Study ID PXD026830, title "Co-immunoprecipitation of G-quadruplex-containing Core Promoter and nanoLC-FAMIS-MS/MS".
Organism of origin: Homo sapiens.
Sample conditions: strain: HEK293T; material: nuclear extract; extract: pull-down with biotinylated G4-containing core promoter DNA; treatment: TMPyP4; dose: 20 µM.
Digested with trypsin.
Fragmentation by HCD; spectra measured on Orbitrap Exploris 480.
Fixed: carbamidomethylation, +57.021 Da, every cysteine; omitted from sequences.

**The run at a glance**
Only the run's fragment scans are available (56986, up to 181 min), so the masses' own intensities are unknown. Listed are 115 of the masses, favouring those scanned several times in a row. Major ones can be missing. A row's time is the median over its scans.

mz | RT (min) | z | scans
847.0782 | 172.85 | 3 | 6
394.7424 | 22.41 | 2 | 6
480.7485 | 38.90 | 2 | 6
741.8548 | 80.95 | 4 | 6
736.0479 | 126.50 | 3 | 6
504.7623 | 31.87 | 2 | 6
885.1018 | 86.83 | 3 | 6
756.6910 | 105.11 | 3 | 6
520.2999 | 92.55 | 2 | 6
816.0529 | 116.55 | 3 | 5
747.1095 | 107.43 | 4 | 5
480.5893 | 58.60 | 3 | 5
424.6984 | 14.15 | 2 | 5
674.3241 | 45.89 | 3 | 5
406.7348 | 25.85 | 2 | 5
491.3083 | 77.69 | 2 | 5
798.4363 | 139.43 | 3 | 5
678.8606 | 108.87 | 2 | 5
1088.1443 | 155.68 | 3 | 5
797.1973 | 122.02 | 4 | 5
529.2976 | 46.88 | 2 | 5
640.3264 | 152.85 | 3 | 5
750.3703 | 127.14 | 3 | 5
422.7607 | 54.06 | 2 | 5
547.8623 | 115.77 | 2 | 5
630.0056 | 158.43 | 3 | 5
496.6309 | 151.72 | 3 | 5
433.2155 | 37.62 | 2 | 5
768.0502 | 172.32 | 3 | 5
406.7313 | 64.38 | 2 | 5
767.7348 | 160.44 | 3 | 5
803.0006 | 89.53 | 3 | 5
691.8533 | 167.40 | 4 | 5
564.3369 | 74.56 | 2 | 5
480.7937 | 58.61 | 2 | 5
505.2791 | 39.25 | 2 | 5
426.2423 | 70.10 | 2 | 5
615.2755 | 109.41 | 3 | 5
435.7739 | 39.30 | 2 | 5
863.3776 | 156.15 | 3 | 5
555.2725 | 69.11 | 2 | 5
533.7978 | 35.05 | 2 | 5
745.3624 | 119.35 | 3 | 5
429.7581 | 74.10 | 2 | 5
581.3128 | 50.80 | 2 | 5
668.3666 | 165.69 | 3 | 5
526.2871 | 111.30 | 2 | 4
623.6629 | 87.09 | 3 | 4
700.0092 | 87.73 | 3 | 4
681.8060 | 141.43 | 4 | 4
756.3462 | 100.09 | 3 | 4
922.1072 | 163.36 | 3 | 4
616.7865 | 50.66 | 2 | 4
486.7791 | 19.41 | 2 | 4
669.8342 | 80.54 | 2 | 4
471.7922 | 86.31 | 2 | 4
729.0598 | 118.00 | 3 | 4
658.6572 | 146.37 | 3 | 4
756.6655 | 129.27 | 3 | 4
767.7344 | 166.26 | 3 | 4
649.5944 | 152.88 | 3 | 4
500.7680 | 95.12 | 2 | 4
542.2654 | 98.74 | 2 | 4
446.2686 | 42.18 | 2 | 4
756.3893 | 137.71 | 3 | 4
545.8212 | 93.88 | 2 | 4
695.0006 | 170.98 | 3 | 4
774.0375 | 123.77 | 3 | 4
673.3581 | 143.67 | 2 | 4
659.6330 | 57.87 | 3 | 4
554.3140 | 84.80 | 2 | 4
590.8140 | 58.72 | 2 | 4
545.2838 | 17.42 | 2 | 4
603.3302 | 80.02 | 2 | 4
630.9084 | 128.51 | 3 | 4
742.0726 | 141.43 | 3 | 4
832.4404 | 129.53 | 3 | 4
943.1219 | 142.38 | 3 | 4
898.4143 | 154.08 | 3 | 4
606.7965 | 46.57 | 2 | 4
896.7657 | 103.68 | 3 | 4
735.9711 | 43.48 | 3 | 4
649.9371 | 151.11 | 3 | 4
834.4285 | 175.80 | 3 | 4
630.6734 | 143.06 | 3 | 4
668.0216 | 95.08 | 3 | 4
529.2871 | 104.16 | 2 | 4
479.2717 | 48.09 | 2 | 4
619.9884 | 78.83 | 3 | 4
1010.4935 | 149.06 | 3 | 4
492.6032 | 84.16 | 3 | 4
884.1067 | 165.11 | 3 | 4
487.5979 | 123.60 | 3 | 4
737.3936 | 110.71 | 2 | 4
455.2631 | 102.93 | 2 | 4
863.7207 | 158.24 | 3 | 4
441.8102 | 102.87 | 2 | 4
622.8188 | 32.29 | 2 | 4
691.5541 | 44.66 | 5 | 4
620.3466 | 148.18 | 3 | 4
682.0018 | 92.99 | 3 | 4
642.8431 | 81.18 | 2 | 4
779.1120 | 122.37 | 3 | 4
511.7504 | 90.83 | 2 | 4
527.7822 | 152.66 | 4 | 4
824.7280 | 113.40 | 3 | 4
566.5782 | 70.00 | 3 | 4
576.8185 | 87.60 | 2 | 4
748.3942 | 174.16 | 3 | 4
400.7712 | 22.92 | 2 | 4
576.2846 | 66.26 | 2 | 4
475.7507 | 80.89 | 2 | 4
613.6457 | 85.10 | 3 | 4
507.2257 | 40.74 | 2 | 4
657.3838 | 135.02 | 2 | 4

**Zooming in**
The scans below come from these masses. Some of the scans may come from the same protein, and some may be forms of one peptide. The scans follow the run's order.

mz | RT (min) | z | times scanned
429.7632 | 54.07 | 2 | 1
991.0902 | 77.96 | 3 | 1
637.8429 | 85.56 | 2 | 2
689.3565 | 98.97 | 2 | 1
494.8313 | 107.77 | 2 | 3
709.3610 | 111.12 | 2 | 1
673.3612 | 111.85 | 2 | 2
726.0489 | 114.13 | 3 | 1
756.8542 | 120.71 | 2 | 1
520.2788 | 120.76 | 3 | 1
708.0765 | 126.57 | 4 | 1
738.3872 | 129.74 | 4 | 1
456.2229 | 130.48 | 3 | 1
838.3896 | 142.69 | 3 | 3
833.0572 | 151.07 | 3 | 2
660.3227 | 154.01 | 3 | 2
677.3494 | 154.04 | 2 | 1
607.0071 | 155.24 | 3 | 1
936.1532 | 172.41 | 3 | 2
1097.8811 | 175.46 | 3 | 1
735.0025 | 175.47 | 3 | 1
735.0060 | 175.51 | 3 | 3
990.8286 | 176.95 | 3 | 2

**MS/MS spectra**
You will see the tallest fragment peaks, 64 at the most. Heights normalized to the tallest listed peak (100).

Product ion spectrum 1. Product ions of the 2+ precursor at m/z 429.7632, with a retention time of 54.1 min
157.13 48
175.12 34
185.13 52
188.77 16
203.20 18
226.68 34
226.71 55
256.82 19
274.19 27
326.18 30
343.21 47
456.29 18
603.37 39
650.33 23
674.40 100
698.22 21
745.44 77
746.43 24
Ranking:
- IAAFLPAR (confidence 0.99)
Fragment matches:
157.13 48 a2
175.12 34 y1
185.13 52 b2
188.77 16 unassigned
203.20 18 unassigned
226.68 34 unassigned
226.71 55 unassigned
256.82 19 unassigned
274.19 27 unassigned
326.18 30 y3-NH3
343.21 47 y3
456.29 18 y4
603.37 39 y5
650.33 23 unassigned
674.40 100 y6
698.22 21 unassigned
745.44 77 y7
746.43 24 unassigned

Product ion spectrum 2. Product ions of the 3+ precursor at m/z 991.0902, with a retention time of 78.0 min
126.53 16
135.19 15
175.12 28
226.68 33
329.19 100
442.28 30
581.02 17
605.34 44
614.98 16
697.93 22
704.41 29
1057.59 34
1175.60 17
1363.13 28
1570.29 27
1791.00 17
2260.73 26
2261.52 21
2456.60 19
Ranking:
- TCETGEPM[Oxidation]EAESGDTSSEGPAQVYLPGR (confidence 0.60)
- another sequence or form (confidence 0.40)
Fragment matches:
126.53 16 unassigned
135.19 15 unassigned
175.12 28 y1
226.68 33 unassigned
329.19 100 y3
442.28 30 y4
581.02 17 unassigned
605.34 44 y5
614.98 16 unassigned
697.93 22 unassigned
704.41 29 y6
1057.59 34 y10
1175.60 17 unassigned
1363.13 28 unassigned
1570.29 27 unassigned
1791.00 17 unassigned
2260.73 26 unassigned
2261.52 21 unassigned
2456.60 19 unassigned

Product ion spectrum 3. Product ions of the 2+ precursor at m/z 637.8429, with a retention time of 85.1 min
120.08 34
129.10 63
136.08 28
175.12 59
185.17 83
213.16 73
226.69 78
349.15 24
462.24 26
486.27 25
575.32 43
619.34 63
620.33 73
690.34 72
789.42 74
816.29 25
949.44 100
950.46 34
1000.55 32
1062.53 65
Ranking:
- VLLCVDIGETR (confidence 0.99)
Fragment matches:
120.08 34 unassigned
129.10 63 unassigned
136.08 28 unassigned
175.12 59 y1
185.17 83 a2
213.16 73 b2
226.69 78 unassigned
349.15 24 unassigned
462.24 26 y4
486.27 25 b4
575.32 43 y5
619.34 63 unassigned
620.33 73 unassigned
690.34 72 y6
789.42 74 y7
816.29 25 unassigned
949.44 100 y8
950.46 34 unassigned
1000.55 32 unassigned
1062.53 65 y9

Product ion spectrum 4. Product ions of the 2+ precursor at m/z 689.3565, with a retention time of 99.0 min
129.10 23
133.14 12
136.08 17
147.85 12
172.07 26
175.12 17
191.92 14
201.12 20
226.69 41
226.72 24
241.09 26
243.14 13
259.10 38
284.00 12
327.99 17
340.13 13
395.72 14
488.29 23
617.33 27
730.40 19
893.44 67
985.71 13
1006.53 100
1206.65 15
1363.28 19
Ranking:
- GNSIIM[Dioxidation]LEALER (confidence 0.90)
Fragment matches:
129.10 23 unassigned
133.14 12 unassigned
136.08 17 unassigned
147.85 12 unassigned
172.07 26 b2
175.12 17 y1
191.92 14 unassigned
201.12 20 internal SI
226.69 41 unassigned
226.72 24 unassigned
241.09 26 b3-H2O
243.14 13 unassigned
259.10 38 b3
284.00 12 unassigned
327.99 17 unassigned
340.13 13 unassigned
395.72 14 unassigned
488.29 23 y4
617.33 27 y5
730.40 19 y6
893.44 67 y7
985.71 13 unassigned
1006.53 100 y8
1206.65 15 y10
1363.28 19 unassigned

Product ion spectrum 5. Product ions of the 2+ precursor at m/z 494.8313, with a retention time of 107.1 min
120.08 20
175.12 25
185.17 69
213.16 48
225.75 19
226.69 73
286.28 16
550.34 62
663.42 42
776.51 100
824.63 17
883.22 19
Ranking:
- VILLVLYR (confidence 0.99)
Fragment matches:
120.08 20 unassigned
175.12 25 y1
185.17 69 a2
213.16 48 b2
225.75 19 unassigned
226.69 73 unassigned
286.28 16 unassigned
550.34 62 y4
663.42 42 y5
776.51 100 y6
824.63 17 unassigned
883.22 19 unassigned

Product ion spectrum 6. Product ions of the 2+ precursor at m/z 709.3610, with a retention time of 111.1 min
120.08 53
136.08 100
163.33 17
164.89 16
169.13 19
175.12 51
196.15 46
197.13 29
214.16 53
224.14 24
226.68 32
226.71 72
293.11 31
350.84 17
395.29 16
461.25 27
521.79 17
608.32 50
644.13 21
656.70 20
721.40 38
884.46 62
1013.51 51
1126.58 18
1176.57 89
Ranking:
- QLYEYLFNATR (confidence 0.99)
Fragment matches:
120.08 53 F immonium
136.08 100 Y immonium
163.33 17 unassigned
164.89 16 unassigned
169.13 19 unassigned
175.12 51 y1
196.15 46 unassigned
197.13 29 unassigned
214.16 53 a2
224.14 24 b2-H2O
226.68 32 unassigned
226.71 72 unassigned
293.11 31 internal YE
350.84 17 unassigned
395.29 16 unassigned
461.25 27 y4
521.79 17 unassigned
608.32 50 y5
644.13 21 unassigned
656.70 20 unassigned
721.40 38 y6
884.46 62 y7
1013.51 51 y8
1126.58 18 unassigned
1176.57 89 y9

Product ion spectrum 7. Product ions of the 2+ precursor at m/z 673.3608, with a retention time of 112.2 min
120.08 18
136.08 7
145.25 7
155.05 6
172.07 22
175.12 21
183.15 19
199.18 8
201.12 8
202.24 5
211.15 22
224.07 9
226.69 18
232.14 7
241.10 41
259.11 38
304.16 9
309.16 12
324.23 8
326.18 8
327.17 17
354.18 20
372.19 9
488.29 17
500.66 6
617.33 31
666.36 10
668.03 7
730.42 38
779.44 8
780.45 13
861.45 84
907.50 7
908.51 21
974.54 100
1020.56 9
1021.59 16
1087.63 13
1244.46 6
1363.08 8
Relative to scan 4, this peptide measures about 31.99 Da lighter. Shared peaks include scan 4's b2, b3, y1, y4, y5 and y6. Moved by the same mass: that scan's y7 to 861.45, y8 to 974.54.
Ranking:
- GNSIIMLEALER (confidence 0.99)
Fragment matches:
120.08 18 unassigned
136.08 7 unassigned
145.25 7 unassigned
155.05 6 b2-NH3
172.07 22 b2
175.12 21 y1
183.15 19 unassigned
199.18 8 unassigned
201.12 8 internal SI
202.24 5 unassigned
211.15 22 unassigned
224.07 9 unassigned
226.69 18 unassigned
232.14 7 unassigned
241.10 41 b3-H2O
259.11 38 b3
304.16 9 y2
309.16 12 unassigned
324.23 8 unassigned
326.18 8 unassigned
327.17 17 unassigned
354.18 20 b4-H2O
372.19 9 b4
488.29 17 y4
500.66 6 unassigned
617.33 31 y5
666.36 10 unassigned
668.03 7 unassigned
730.42 38 y6
779.44 8 unassigned
780.45 13 unassigned
861.45 84 y7
907.50 7 unassigned
908.51 21 unassigned
974.54 100 y8
1020.56 9 unassigned
1021.59 16 unassigned
1087.63 13 y9
1244.46 6 unassigned
1363.08 8 unassigned

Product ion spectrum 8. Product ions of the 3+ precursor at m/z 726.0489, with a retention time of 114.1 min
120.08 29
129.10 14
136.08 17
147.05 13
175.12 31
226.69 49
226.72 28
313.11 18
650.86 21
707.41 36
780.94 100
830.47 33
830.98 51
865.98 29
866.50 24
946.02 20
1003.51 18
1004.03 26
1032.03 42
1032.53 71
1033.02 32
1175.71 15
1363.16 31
Ranking:
- IGDCAVFLSAGRPNLPYIGR (confidence 0.90)
Fragment matches:
120.08 29 F immonium
129.10 14 unassigned
136.08 17 Y immonium
147.05 13 unassigned
175.12 31 y1
226.69 49 unassigned
226.72 28 unassigned
313.11 18 unassigned
650.86 21 y12²⁺
707.41 36 y13²⁺
780.94 100 y14²⁺
830.47 33 y15²⁺
830.98 51 y15²⁺ isotope
865.98 29 y16²⁺
866.50 24 unassigned
946.02 20 y17²⁺
1003.51 18 y18²⁺
1004.03 26 unassigned
1032.03 42 y19²⁺
1032.53 71 y19²⁺ isotope
1033.02 32 unassigned
1175.71 15 unassigned
1363.16 31 unassigned

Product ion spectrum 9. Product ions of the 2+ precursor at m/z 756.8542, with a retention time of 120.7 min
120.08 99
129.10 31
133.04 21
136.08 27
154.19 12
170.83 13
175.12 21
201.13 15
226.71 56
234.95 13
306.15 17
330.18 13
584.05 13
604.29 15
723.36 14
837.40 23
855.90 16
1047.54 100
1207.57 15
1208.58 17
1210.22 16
Ranking:
- TGFCPLNSFQWR (confidence 0.90)
Fragment matches:
120.08 99 F immonium
129.10 31 unassigned
133.04 21 C(cam) immonium
136.08 27 unassigned
154.19 12 unassigned
170.83 13 unassigned
175.12 21 y1
201.13 15 unassigned
226.71 56 unassigned
234.95 13 unassigned
306.15 17 b3
330.18 13 unassigned
584.05 13 unassigned
604.29 15 y9²⁺
723.36 14 y5
837.40 23 y6
855.90 16 unassigned
1047.54 100 y8
1207.57 15 y9
1208.58 17 y9 isotope
1210.22 16 unassigned

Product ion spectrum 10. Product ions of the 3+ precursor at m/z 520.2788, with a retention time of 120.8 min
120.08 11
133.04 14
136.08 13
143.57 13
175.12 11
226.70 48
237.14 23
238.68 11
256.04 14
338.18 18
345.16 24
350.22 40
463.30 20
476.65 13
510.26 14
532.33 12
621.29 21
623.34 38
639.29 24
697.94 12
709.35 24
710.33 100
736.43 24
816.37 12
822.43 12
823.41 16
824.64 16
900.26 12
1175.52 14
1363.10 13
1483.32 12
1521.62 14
Ranking:
- VHLLCLLAN[Ammonia-loss]GFYR (confidence 0.70)
- another sequence or form (confidence 0.30)
Fragment matches:
120.08 11 F immonium
133.04 14 C(cam) immonium
136.08 13 Y immonium
143.57 13 unassigned
175.12 11 y1
226.70 48 unassigned
237.14 23 b2
238.68 11 unassigned
256.04 14 unassigned
338.18 18 y2
345.16 24 unassigned
350.22 40 b3
463.30 20 b4
476.65 13 unassigned
510.26 14 unassigned
532.33 12 unassigned
621.29 21 unassigned
623.34 38 b5
639.29 24 y5
697.94 12 unassigned
709.35 24 unassigned
710.33 100 y6
736.43 24 b6
816.37 12 unassigned
822.43 12 unassigned
823.41 16 y7
824.64 16 unassigned
900.26 12 unassigned
1175.52 14 unassigned
1363.10 13 unassigned
1483.32 12 unassigned
1521.62 14 unassigned

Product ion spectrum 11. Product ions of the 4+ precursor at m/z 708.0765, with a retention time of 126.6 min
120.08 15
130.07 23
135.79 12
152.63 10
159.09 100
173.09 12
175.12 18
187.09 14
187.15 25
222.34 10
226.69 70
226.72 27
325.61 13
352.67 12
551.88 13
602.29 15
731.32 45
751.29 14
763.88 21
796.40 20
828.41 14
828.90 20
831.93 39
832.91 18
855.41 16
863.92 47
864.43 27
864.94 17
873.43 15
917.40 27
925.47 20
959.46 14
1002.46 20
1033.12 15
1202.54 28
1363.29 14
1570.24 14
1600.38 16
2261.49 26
Ranking:
- CRVDAEWWAETLRPYQSPFM[Oxidation]DR (confidence 0.90)
Fragment matches:
120.08 15 F immonium
130.07 23 unassigned
135.79 12 unassigned
152.63 10 unassigned
159.09 100 W immonium
173.09 12 unassigned
175.12 18 y1
187.09 14 unassigned
187.15 25 unassigned
222.34 10 unassigned
226.69 70 unassigned
226.72 27 unassigned
325.61 13 unassigned
352.67 12 unassigned
551.88 13 unassigned
602.29 15 unassigned
731.32 45 b6
751.29 14 unassigned
763.88 21 y12²⁺
796.40 20 y13-CH4SO²⁺
828.41 14 y13²⁺
828.90 20 y13²⁺ isotope
831.93 39 unassigned
832.91 18 unassigned
855.41 16 y14-NH3²⁺
863.92 47 y14²⁺
864.43 27 unassigned
864.94 17 unassigned
873.43 15 unassigned
917.40 27 b7
925.47 20 unassigned
959.46 14 unassigned
1002.46 20 unassigned
1033.12 15 unassigned
1202.54 28 unassigned
1363.29 14 unassigned
1570.24 14 unassigned
1600.38 16 unassigned
2261.49 26 unassigned

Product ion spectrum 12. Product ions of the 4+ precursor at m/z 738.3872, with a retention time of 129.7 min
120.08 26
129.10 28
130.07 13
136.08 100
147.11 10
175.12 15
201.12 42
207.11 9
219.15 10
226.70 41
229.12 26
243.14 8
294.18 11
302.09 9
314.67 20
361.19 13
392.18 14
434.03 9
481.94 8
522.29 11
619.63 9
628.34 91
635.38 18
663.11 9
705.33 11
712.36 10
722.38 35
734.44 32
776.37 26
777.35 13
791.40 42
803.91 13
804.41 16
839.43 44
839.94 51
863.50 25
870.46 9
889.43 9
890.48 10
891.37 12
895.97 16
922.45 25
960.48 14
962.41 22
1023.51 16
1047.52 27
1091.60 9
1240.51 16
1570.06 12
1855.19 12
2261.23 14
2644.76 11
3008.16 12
Ranking:
- KSGEKPLLGGSLM[Oxidation]EYAILSAIAAM[Oxidation]NEPK (confidence 0.90)
Fragment matches:
120.08 26 unassigned
129.10 28 y1-H2O
130.07 13 unassigned
136.08 100 Y immonium
147.11 10 y1
175.12 15 unassigned
201.12 42 unassigned
207.11 9 unassigned
219.15 10 unassigned
226.70 41 unassigned
229.12 26 unassigned
243.14 8 unassigned
294.18 11 unassigned
302.09 9 unassigned
314.67 20 unassigned
361.19 13 unassigned
392.18 14 unassigned
434.03 9 unassigned
481.94 8 unassigned
522.29 11 unassigned
619.63 9 unassigned
628.34 91 y12-H2O²⁺
635.38 18 unassigned
663.11 9 unassigned
705.33 11 y6
712.36 10 unassigned
722.38 35 b14²⁺
734.44 32 unassigned
776.37 26 y7
777.35 13 unassigned
791.40 42 unassigned
803.91 13 b15²⁺
804.41 16 b15²⁺ isotope
839.43 44 b16²⁺
839.94 51 b16²⁺ isotope
863.50 25 unassigned
870.46 9 unassigned
889.43 9 y8
890.48 10 unassigned
891.37 12 unassigned
895.97 16 b17²⁺
922.45 25 unassigned
960.48 14 y9
962.41 22 unassigned
1023.51 16 unassigned
1047.52 27 y10
1091.60 9 unassigned
1240.51 16 unassigned
1570.06 12 unassigned
1855.19 12 unassigned
2261.23 14 unassigned
2644.76 11 unassigned
3008.16 12 unassigned
Another precursor seems to contribute: DLYANTVLSGGTTMYPGIADR, 3+, precursor 739.03. Ions: y1 175.12, b2 229.12, y3 361.19, b3 392.18, y7 791.40, y8 922.45

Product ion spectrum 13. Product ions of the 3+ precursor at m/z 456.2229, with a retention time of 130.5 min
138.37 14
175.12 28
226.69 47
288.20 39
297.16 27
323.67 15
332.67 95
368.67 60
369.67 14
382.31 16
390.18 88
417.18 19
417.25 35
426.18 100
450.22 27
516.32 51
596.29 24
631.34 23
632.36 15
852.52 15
Ranking:
- QCEGYRGVEIR (confidence 0.65)
- another sequence or form (confidence 0.35)
Fragment matches:
138.37 14 unassigned
175.12 28 y1
226.69 47 unassigned
288.20 39 y2
297.16 27 unassigned
323.67 15 unassigned
332.67 95 unassigned
368.67 60 unassigned
369.67 14 unassigned
382.31 16 unassigned
390.18 88 unassigned
417.18 19 unassigned
417.25 35 y3
426.18 100 b7²⁺
450.22 27 parent-H2O³⁺
516.32 51 y4
596.29 24 unassigned
631.34 23 unassigned
632.36 15 unassigned
852.52 15 unassigned

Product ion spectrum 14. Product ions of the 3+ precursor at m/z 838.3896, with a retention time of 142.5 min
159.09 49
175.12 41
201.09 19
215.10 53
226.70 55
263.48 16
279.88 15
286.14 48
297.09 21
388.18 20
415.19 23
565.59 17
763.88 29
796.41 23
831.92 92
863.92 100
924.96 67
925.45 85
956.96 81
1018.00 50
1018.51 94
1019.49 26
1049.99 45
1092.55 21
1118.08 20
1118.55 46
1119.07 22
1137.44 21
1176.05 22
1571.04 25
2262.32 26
Relative to scan 11, the neutral mass is about 316.13 Da lighter. The peaks in common include that scan's y1, y12²⁺ and y14²⁺. Moved by the same mass: that scan's b6 to 415.19 (b4 here).
Ranking:
- VDAEWWAETLRPYQSPFM[Oxidation]DR (confidence 0.90)
Fragment matches:
159.09 49 W immonium
175.12 41 y1
201.09 19 unassigned
215.10 53 b2
226.70 55 unassigned
263.48 16 unassigned
279.88 15 unassigned
286.14 48 b3
297.09 21 unassigned
388.18 20 unassigned
415.19 23 b4
565.59 17 unassigned
763.88 29 y12²⁺
796.41 23 unassigned
831.92 92 y14-CH4SO²⁺
863.92 100 y14²⁺
924.96 67 y15-CH4SO²⁺
925.45 85 unassigned
956.96 81 y15²⁺
1018.00 50 y16-CH4SO²⁺
1018.51 94 y16-CH4SO²⁺ isotope
1019.49 26 unassigned
1049.99 45 y16²⁺
1092.55 21 unassigned
1118.08 20 unassigned
1118.55 46 unassigned
1119.07 22 unassigned
1137.44 21 unassigned
1176.05 22 unassigned
1571.04 25 unassigned
2262.32 26 unassigned

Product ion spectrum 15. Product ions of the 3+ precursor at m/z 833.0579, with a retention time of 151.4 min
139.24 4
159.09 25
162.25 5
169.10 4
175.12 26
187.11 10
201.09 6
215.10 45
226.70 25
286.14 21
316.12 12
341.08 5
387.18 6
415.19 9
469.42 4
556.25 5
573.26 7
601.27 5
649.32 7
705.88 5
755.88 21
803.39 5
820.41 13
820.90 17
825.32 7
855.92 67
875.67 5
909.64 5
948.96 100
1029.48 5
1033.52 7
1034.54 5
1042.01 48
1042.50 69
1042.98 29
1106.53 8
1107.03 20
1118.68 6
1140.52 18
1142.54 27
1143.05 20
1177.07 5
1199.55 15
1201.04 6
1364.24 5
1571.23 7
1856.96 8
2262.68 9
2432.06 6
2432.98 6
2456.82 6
Against scan 14, this peptide measures about 16.00 Da lighter. The peaks in common include scan 14's b2, b3, b4 and y1. Moved by the same mass, divided by the ion's charge: that scan's y12²⁺ to 755.88, y14²⁺ to 855.92, y15²⁺ to 948.96, y16²⁺ to 1042.01.
Ranking:
- VDAEWWAETLRPYQSPFMDR (confidence 0.99)
Fragment matches:
139.24 4 unassigned
159.09 25 W immonium
162.25 5 unassigned
169.10 4 unassigned
175.12 26 y1
187.11 10 a2
201.09 6 internal AE
215.10 45 b2
226.70 25 unassigned
286.14 21 b3
316.12 12 internal DAE
341.08 5 unassigned
387.18 6 unassigned
415.19 9 b4
469.42 4 unassigned
556.25 5 unassigned
573.26 7 unassigned
601.27 5 b5
649.32 7 unassigned
705.88 5 unassigned
755.88 21 y12²⁺
803.39 5 unassigned
820.41 13 y13²⁺
820.90 17 y13²⁺ isotope
825.32 7 unassigned
855.92 67 y14²⁺
875.67 5 unassigned
909.64 5 unassigned
948.96 100 y15²⁺
1029.48 5 unassigned
1033.52 7 unassigned
1034.54 5 unassigned
1042.01 48 y16²⁺
1042.50 69 unassigned
1042.98 29 unassigned
1106.53 8 y17²⁺
1107.03 20 y17²⁺ isotope
1118.68 6 unassigned
1140.52 18 y9
1142.54 27 unassigned
1143.05 20 unassigned
1177.07 5 unassigned
1199.55 15 y19²⁺
1201.04 6 unassigned
1364.24 5 unassigned
1571.23 7 unassigned
1856.96 8 unassigned
2262.68 9 unassigned
2432.06 6 unassigned
2432.98 6 unassigned
2456.82 6 unassigned

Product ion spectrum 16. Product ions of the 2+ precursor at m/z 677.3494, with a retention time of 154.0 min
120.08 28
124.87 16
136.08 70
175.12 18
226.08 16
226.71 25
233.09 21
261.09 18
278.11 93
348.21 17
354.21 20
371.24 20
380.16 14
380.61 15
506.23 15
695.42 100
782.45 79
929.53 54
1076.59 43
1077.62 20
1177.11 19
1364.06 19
Ranking:
- YNFFSPLNPVR (confidence 0.99)
Fragment matches:
120.08 28 F immonium
124.87 16 unassigned
136.08 70 Y immonium
175.12 18 y1
226.08 16 unassigned
226.71 25 unassigned
233.09 21 unassigned
261.09 18 b2-NH3
278.11 93 b2
348.21 17 y6²⁺
354.21 20 y3-NH3
371.24 20 y3
380.16 14 unassigned
380.61 15 unassigned
506.23 15 unassigned
695.42 100 y6
782.45 79 y7
929.53 54 y8
1076.59 43 y9
1077.62 20 unassigned
1177.11 19 unassigned
1364.06 19 unassigned

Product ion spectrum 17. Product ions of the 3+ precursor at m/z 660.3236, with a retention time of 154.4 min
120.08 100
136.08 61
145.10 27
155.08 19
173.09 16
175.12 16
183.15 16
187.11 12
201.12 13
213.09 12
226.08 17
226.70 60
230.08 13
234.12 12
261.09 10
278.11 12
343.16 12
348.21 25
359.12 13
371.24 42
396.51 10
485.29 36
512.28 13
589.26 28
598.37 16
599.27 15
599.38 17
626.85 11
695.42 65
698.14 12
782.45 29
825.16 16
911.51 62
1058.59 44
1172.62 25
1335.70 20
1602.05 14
Ranking:
- ATENDIYNFFS[Dehydrated]PLNPVR (confidence 0.35)
- another sequence or form (confidence 0.65)
Fragment matches:
120.08 100 F immonium
136.08 61 Y immonium
145.10 27 a2
155.08 19 b2-H2O
173.09 16 b2
175.12 16 y1
183.15 16 unassigned
187.11 12 unassigned
201.12 13 unassigned
213.09 12 unassigned
226.08 17 unassigned
226.70 60 unassigned
230.08 13 internal ND
234.12 12 unassigned
261.09 10 unassigned
278.11 12 internal YN
343.16 12 internal NDI
348.21 25 y6²⁺
359.12 13 internal END
371.24 42 y3
396.51 10 unassigned
485.29 36 y4
512.28 13 unassigned
589.26 28 unassigned
598.37 16 y5
599.27 15 unassigned
599.38 17 unassigned
626.85 11 unassigned
695.42 65 y6
698.14 12 unassigned
782.45 29 unassigned
825.16 16 unassigned
911.51 62 y8
1058.59 44 y9
1172.62 25 y10
1335.70 20 y11
1602.05 14 unassigned

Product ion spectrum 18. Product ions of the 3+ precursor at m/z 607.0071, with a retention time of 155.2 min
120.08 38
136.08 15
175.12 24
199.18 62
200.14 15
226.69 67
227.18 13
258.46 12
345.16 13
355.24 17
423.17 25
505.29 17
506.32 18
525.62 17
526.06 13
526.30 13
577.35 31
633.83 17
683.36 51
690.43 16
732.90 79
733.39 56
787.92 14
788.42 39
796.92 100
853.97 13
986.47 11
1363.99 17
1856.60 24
Ranking:
- LLQVVEEPQALAAFLR plus a sodium ion in place of a proton (+21.982 Da), site not determined (confidence 0.90)
Fragment matches:
120.08 38 F immonium
136.08 15 unassigned
175.12 24 y1
199.18 62 a2
200.14 15 unassigned
226.69 67 unassigned
227.18 13 b2
258.46 12 unassigned
345.16 13 unassigned
355.24 17 b3
423.17 25 unassigned
505.29 17 unassigned
506.32 18 y4
525.62 17 unassigned
526.06 13 unassigned
526.30 13 unassigned
577.35 31 y5
633.83 17 y11²⁺
683.36 51 y12²⁺
690.43 16 y6
732.90 79 y13²⁺
733.39 56 unassigned
787.92 14 y14-H2O²⁺
788.42 39 y14-NH3²⁺
796.92 100 y14²⁺
853.97 13 unassigned
986.47 11 unassigned
1363.99 17 unassigned
1856.60 24 unassigned

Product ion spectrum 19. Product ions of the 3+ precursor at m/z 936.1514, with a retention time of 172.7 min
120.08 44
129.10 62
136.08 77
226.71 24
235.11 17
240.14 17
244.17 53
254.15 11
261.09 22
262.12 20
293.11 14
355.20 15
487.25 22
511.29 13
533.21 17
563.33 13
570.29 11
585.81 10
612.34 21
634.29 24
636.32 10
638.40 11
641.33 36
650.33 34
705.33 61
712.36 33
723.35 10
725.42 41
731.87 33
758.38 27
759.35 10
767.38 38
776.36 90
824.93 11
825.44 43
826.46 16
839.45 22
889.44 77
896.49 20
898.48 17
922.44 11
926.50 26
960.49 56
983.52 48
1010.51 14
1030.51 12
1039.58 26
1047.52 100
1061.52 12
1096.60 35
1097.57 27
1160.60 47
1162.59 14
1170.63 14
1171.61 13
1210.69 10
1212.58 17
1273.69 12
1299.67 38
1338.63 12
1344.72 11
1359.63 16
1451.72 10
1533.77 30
Compared with scan 12, this peptide measures about 144.09 Da lighter. Shared peaks include that scan's y6, y7, y8, y9 and y10. Moved by the same mass, divided by the ion's charge: that scan's b14²⁺ to 650.33 (b13²⁺ here), b15²⁺ to 731.87 (b14²⁺ here), b16²⁺ to 767.38 (b15²⁺ here).
Ranking:
- SGEKPLLGGSLMEYAILSAIAAM[Oxidation]NEPK (confidence 0.99)
Fragment matches:
120.08 44 unassigned
129.10 62 y1-H2O
136.08 77 Y immonium
226.71 24 unassigned
235.11 17 internal YA
240.14 17 unassigned
244.17 53 y2
254.15 11 unassigned
261.09 22 internal ME
262.12 20 unassigned
293.11 14 internal EY
355.20 15 y3-H2O
487.25 22 y4
511.29 13 b11-H2O²⁺
533.21 17 unassigned
563.33 13 unassigned
570.29 11 y5-CH4SO
585.81 10 b12²⁺
612.34 21 b6
634.29 24 y5
636.32 10 unassigned
638.40 11 unassigned
641.33 36 b13-H2O²⁺
650.33 34 b13²⁺
705.33 61 y6
712.36 33 y7-CH4SO
723.35 10 b14-NH3²⁺
725.42 41 b7
731.87 33 b14²⁺
758.38 27 b15-H2O²⁺
759.35 10 unassigned
767.38 38 b15²⁺
776.36 90 y7
824.93 11 unassigned
825.44 43 y8-CH4SO
826.46 16 unassigned
839.45 22 b9
889.44 77 y8
896.49 20 y9-CH4SO
898.48 17 unassigned
922.44 11 unassigned
926.50 26 b10
960.49 56 y9
983.52 48 y10-CH4SO
1010.51 14 unassigned
1030.51 12 unassigned
1039.58 26 b11
1047.52 100 y10
1061.52 12 unassigned
1096.60 35 y11-CH4SO
1097.57 27 unassigned
1160.60 47 y11
1162.59 14 unassigned
1170.63 14 b12
1171.61 13 unassigned
1210.69 10 unassigned
1212.58 17 unassigned
1273.69 12 y12
1299.67 38 b13
1338.63 12 unassigned
1344.72 11 y13
1359.63 16 unassigned
1451.72 10 unassigned
1533.77 30 b15

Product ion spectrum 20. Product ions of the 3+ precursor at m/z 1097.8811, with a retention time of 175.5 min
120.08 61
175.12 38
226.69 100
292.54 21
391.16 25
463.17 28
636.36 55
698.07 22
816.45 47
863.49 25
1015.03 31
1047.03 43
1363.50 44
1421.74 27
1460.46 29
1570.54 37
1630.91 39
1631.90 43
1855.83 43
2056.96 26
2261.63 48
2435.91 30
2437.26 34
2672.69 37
Ranking:
- NEFGNVYLFLPSM[Oxidation]MPIGCVQLNLPNLHR picked at isotope +2 (confidence 0.40)
- NEFGNVYLFLPSMM[Oxidation]PIGCVQLNLPNLHR picked at isotope +2 (confidence 0.40)
- another sequence or form (confidence 0.20)
Same sequence; the site is what is uncertain.
Fragment matches, assuming the first:
120.08 61 F immonium
175.12 38 y1
226.69 100 unassigned
292.54 21 unassigned
391.16 25 b3
463.17 28 unassigned
636.36 55 y5
698.07 22 unassigned
816.45 47 unassigned
863.49 25 y7
1015.03 31 y18-CH4SO²⁺
1047.03 43 y18²⁺
1363.50 44 unassigned
1421.74 27 y24²⁺
1460.46 29 unassigned
1570.54 37 unassigned
1630.91 39 y14
1631.90 43 y14 isotope
1855.83 43 unassigned
2056.96 26 unassigned
2261.63 48 unassigned
2435.91 30 unassigned
2437.26 34 unassigned
2672.69 37 unassigned

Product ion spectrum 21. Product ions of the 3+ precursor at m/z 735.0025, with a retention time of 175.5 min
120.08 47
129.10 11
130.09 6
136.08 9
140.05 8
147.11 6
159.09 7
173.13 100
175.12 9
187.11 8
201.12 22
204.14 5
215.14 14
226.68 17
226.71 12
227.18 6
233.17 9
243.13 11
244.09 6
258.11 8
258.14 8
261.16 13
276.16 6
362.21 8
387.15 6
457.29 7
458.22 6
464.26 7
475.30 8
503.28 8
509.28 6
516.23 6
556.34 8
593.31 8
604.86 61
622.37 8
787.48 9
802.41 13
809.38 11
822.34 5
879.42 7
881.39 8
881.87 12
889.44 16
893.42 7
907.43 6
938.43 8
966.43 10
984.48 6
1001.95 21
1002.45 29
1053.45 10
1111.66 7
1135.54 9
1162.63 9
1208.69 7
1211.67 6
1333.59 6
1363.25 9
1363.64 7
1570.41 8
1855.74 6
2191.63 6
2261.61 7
Ranking:
- SIAGIDQWLEVFCEQEEK with a sodium ion in place of a proton (+21.982 Da) (unlocalised) (confidence 0.40)
- another sequence or form (confidence 0.60)
Fragment matches:
120.08 47 F immonium
129.10 11 y1-H2O
130.09 6 y1-NH3
136.08 9 unassigned
140.05 8 unassigned
147.11 6 y1
159.09 7 W immonium
173.13 100 a2
175.12 9 unassigned
187.11 8 unassigned
201.12 22 b2
204.14 5 unassigned
215.14 14 unassigned
226.68 17 unassigned
226.71 12 unassigned
227.18 6 unassigned
233.17 9 unassigned
243.13 11 unassigned
244.09 6 unassigned
258.11 8 unassigned
258.14 8 y2-H2O
261.16 13 unassigned
276.16 6 y2
362.21 8 unassigned
387.15 6 unassigned
457.29 7 unassigned
458.22 6 unassigned
464.26 7 unassigned
475.30 8 unassigned
503.28 8 unassigned
509.28 6 unassigned
516.23 6 y4-NH3
556.34 8 unassigned
593.31 8 unassigned
604.86 61 unassigned
622.37 8 unassigned
787.48 9 unassigned
802.41 13 unassigned
809.38 11 unassigned
822.34 5 y6
879.42 7 unassigned
881.39 8 y13²⁺
881.87 12 unassigned
889.44 16 unassigned
893.42 7 b8
907.43 6 unassigned
938.43 8 unassigned
966.43 10 y15²⁺
984.48 6 unassigned
1001.95 21 y16²⁺
1002.45 29 unassigned
1053.45 10 unassigned
1111.66 7 unassigned
1135.54 9 b10
1162.63 9 unassigned
1208.69 7 unassigned
1211.67 6 unassigned
1333.59 6 unassigned
1363.25 9 unassigned
1363.64 7 unassigned
1570.41 8 unassigned
1855.74 6 unassigned
2191.63 6 unassigned
2261.61 7 unassigned

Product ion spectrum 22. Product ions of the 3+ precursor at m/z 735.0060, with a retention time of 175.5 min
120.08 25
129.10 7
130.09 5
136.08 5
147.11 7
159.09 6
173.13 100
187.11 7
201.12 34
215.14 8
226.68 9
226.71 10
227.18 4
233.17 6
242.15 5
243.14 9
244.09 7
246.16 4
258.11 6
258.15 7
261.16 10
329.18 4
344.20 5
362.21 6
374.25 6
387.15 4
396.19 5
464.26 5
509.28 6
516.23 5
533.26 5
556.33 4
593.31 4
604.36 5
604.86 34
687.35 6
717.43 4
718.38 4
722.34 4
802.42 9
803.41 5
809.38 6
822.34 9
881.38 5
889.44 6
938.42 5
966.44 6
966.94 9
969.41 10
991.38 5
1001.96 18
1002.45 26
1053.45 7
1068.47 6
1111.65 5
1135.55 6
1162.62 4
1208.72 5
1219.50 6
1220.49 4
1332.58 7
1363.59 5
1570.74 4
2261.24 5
Ranking:
- SIAGIDQWLEVFCEQEEK plus a sodium ion in place of a proton (+21.982 Da), site not determined (confidence 0.90)
Fragment matches:
120.08 25 F immonium
129.10 7 y1-H2O
130.09 5 y1-NH3
136.08 5 unassigned
147.11 7 y1
159.09 6 W immonium
173.13 100 a2
187.11 7 unassigned
201.12 34 b2
215.14 8 unassigned
226.68 9 unassigned
226.71 10 unassigned
227.18 4 unassigned
233.17 6 unassigned
242.15 5 internal IAG
243.14 9 unassigned
244.09 7 internal DQ
246.16 4 unassigned
258.11 6 internal EQ
258.15 7 y2-H2O
261.16 10 unassigned
329.18 4 b4
344.20 5 unassigned
362.21 6 unassigned
374.25 6 unassigned
387.15 4 unassigned
396.19 5 unassigned
464.26 5 unassigned
509.28 6 unassigned
516.23 5 y4-NH3
533.26 5 y4
556.33 4 unassigned
593.31 4 unassigned
604.36 5 unassigned
604.86 34 unassigned
687.35 6 unassigned
717.43 4 unassigned
718.38 4 unassigned
722.34 4 unassigned
802.42 9 unassigned
803.41 5 unassigned
809.38 6 unassigned
822.34 9 y6
881.38 5 y13²⁺
889.44 6 unassigned
938.42 5 unassigned
966.44 6 y15²⁺
966.94 9 y15²⁺ isotope
969.41 10 y7
991.38 5 unassigned
1001.96 18 y16²⁺
1002.45 26 y16²⁺ isotope
1053.45 7 unassigned
1068.47 6 y8
1111.65 5 unassigned
1135.55 6 b10
1162.62 4 unassigned
1208.72 5 unassigned
1219.50 6 y9
1220.49 4 unassigned
1332.58 7 y10
1363.59 5 unassigned
1570.74 4 unassigned
2261.24 5 unassigned

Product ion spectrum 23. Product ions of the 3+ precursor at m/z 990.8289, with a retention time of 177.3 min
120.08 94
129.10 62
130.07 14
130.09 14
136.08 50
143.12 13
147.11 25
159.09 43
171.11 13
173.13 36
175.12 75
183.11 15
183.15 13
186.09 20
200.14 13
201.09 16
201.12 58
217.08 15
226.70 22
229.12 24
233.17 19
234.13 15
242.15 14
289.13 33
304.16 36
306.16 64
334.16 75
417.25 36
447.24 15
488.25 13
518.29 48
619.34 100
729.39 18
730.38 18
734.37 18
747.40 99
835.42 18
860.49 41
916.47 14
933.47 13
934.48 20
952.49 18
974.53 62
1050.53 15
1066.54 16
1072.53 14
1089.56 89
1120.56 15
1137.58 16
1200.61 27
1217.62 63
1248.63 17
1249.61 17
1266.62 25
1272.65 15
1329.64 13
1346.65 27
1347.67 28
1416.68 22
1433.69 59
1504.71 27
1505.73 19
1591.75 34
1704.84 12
Ranking:
- WFIGTFTVNAELSASEQDNLQTTLER (confidence 0.90)
Fragment matches:
120.08 94 F immonium
129.10 62 unassigned
130.07 14 unassigned
130.09 14 unassigned
136.08 50 unassigned
143.12 13 internal IG-CO
147.11 25 unassigned
159.09 43 W immonium
171.11 13 internal IG
173.13 36 internal TV-CO
175.12 75 y1
183.11 15 internal TV-H2O
183.15 13 unassigned
186.09 20 internal NA
200.14 13 unassigned
201.09 16 internal AE
201.12 58 internal TV
217.08 15 internal SE
226.70 22 unassigned
229.12 24 unassigned
233.17 19 unassigned
234.13 15 unassigned
242.15 14 internal LQ
289.13 33 unassigned
304.16 36 y2
306.16 64 a2
334.16 75 b2
417.25 36 y3
447.24 15 b3
488.25 13 unassigned
518.29 48 y4
619.34 100 y5
729.39 18 y6-H2O
730.38 18 y6-NH3
734.37 18 b6-H2O
747.40 99 y6
835.42 18 b7-H2O
860.49 41 y7
916.47 14 unassigned
933.47 13 unassigned
934.48 20 b8-H2O
952.49 18 b8
974.53 62 y8
1050.53 15 unassigned
1066.54 16 b9
1072.53 14 y9-NH3
1089.56 89 y9
1120.56 15 b10-NH3
1137.58 16 b10
1200.61 27 unassigned
1217.62 63 y10
1248.63 17 unassigned
1249.61 17 unassigned
1266.62 25 b11
1272.65 15 unassigned
1329.64 13 y11-NH3
1346.65 27 y11
1347.67 28 unassigned
1416.68 22 unassigned
1433.69 59 y12
1504.71 27 unassigned
1505.73 19 unassigned
1591.75 34 y14
1704.84 12 y15

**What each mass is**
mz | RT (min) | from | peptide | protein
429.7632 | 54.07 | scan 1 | IAAFLPAR | TNRC18
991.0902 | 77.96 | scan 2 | TCETGEPM[Oxidation]EAESGDTSSEGPAQVYLPGR (uncertain) | GRWD1, if the peptide is right
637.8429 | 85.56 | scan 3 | VLLCVDIGETR | MUS81
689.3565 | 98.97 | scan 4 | GNSIIM[Dioxidation]LEALER | SNRPG (or a close relative)
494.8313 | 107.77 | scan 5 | VILLVLYR | MUS81
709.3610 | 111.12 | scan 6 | QLYEYLFNATR | ASTE1
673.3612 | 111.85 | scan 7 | GNSIIMLEALER | SNRPG (or a close relative)
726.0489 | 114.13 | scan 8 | IGDCAVFLSAGRPNLPYIGR | TNRC18
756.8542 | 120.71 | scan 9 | TGFCPLNSFQWR | ASTE1
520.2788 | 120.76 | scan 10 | VHLLCLLAN[Ammonia-loss]GFYR (uncertain) | XPC, if the peptide is right
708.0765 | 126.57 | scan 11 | CRVDAEWWAETLRPYQSPFM[Oxidation]DR | XPC
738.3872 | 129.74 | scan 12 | KSGEKPLLGGSLM[Oxidation]EYAILSAIAAM[Oxidation]NEPK | HP1BP3
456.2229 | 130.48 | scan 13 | QCEGYRGVEIR (uncertain) | MICALL1, if the peptide is right
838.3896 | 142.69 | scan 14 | VDAEWWAETLRPYQSPFM[Oxidation]DR | XPC
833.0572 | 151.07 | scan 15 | VDAEWWAETLRPYQSPFMDR | XPC
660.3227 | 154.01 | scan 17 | ATENDIYNFFS[Dehydrated]PLNPVR (only a guess) | HNRNPH1 (or a close relative), if the peptide is right
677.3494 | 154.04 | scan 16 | YNFFSPLNPVR | HNRNPH1 (or a close relative)
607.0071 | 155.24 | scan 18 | LLQVVEEPQALAAFLR, carrying a sodium ion in place of a proton (+21.982 Da) at an undetermined site | GRWD1
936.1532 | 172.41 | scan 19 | SGEKPLLGGSLMEYAILSAIAAM[Oxidation]NEPK | HP1BP3
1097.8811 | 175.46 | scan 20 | NEFGNVYLFLPSM[Oxidation]MPIGCVQLNLPNLHR picked at isotope +2 (site uncertain) | XPC
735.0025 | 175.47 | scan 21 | SIAGIDQWLEVFCEQEEK with a sodium ion in place of a proton (+21.982 Da); the site is not settled (only a guess) | XPC, if the peptide is right
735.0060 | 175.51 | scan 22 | SIAGIDQWLEVFCEQEEK + a sodium ion in place of a proton (+21.982 Da) (site open) | XPC
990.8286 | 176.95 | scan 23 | WFIGTFTVNAELSASEQDNLQTTLER | XPC

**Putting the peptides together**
- Scans 1 and 8: 2 peptides of Trinucleotide repeat-containing gene 18 protein (TNRC18, O15417). These scans cover residues 2778-2785 and 2821-2840 of its 2968 residues.
- Scans 3 and 5: 2 peptides of Structure-specific endonuclease subunit MUS81 (MUS81, Q96NY9). These scans cover residues 140-147 and 269-279 of its 551 residues.
- Scans 6 and 9: 2 peptides of Single-strand DNA endonuclease ASTE1 (ASTE1, Q2TB18). These scans cover residues 170-181 and 602-612 of its 679 residues.
- Scans 11, 14, 15, 20, 22 and 23: 5 peptides of DNA repair protein complementing XP-C cells (XPC, Q01831). These scans cover residues 260-285, 524-541, 596-617 and 754-781 of its 940 residues. Scans 10 and 21 may belong here too.
- Scans 12 and 19: 2 peptides of Heterochromatin protein 1-binding protein 3 (HP1BP3, Q5SSJ5). These scans cover residues 330-357 of its 553 residues.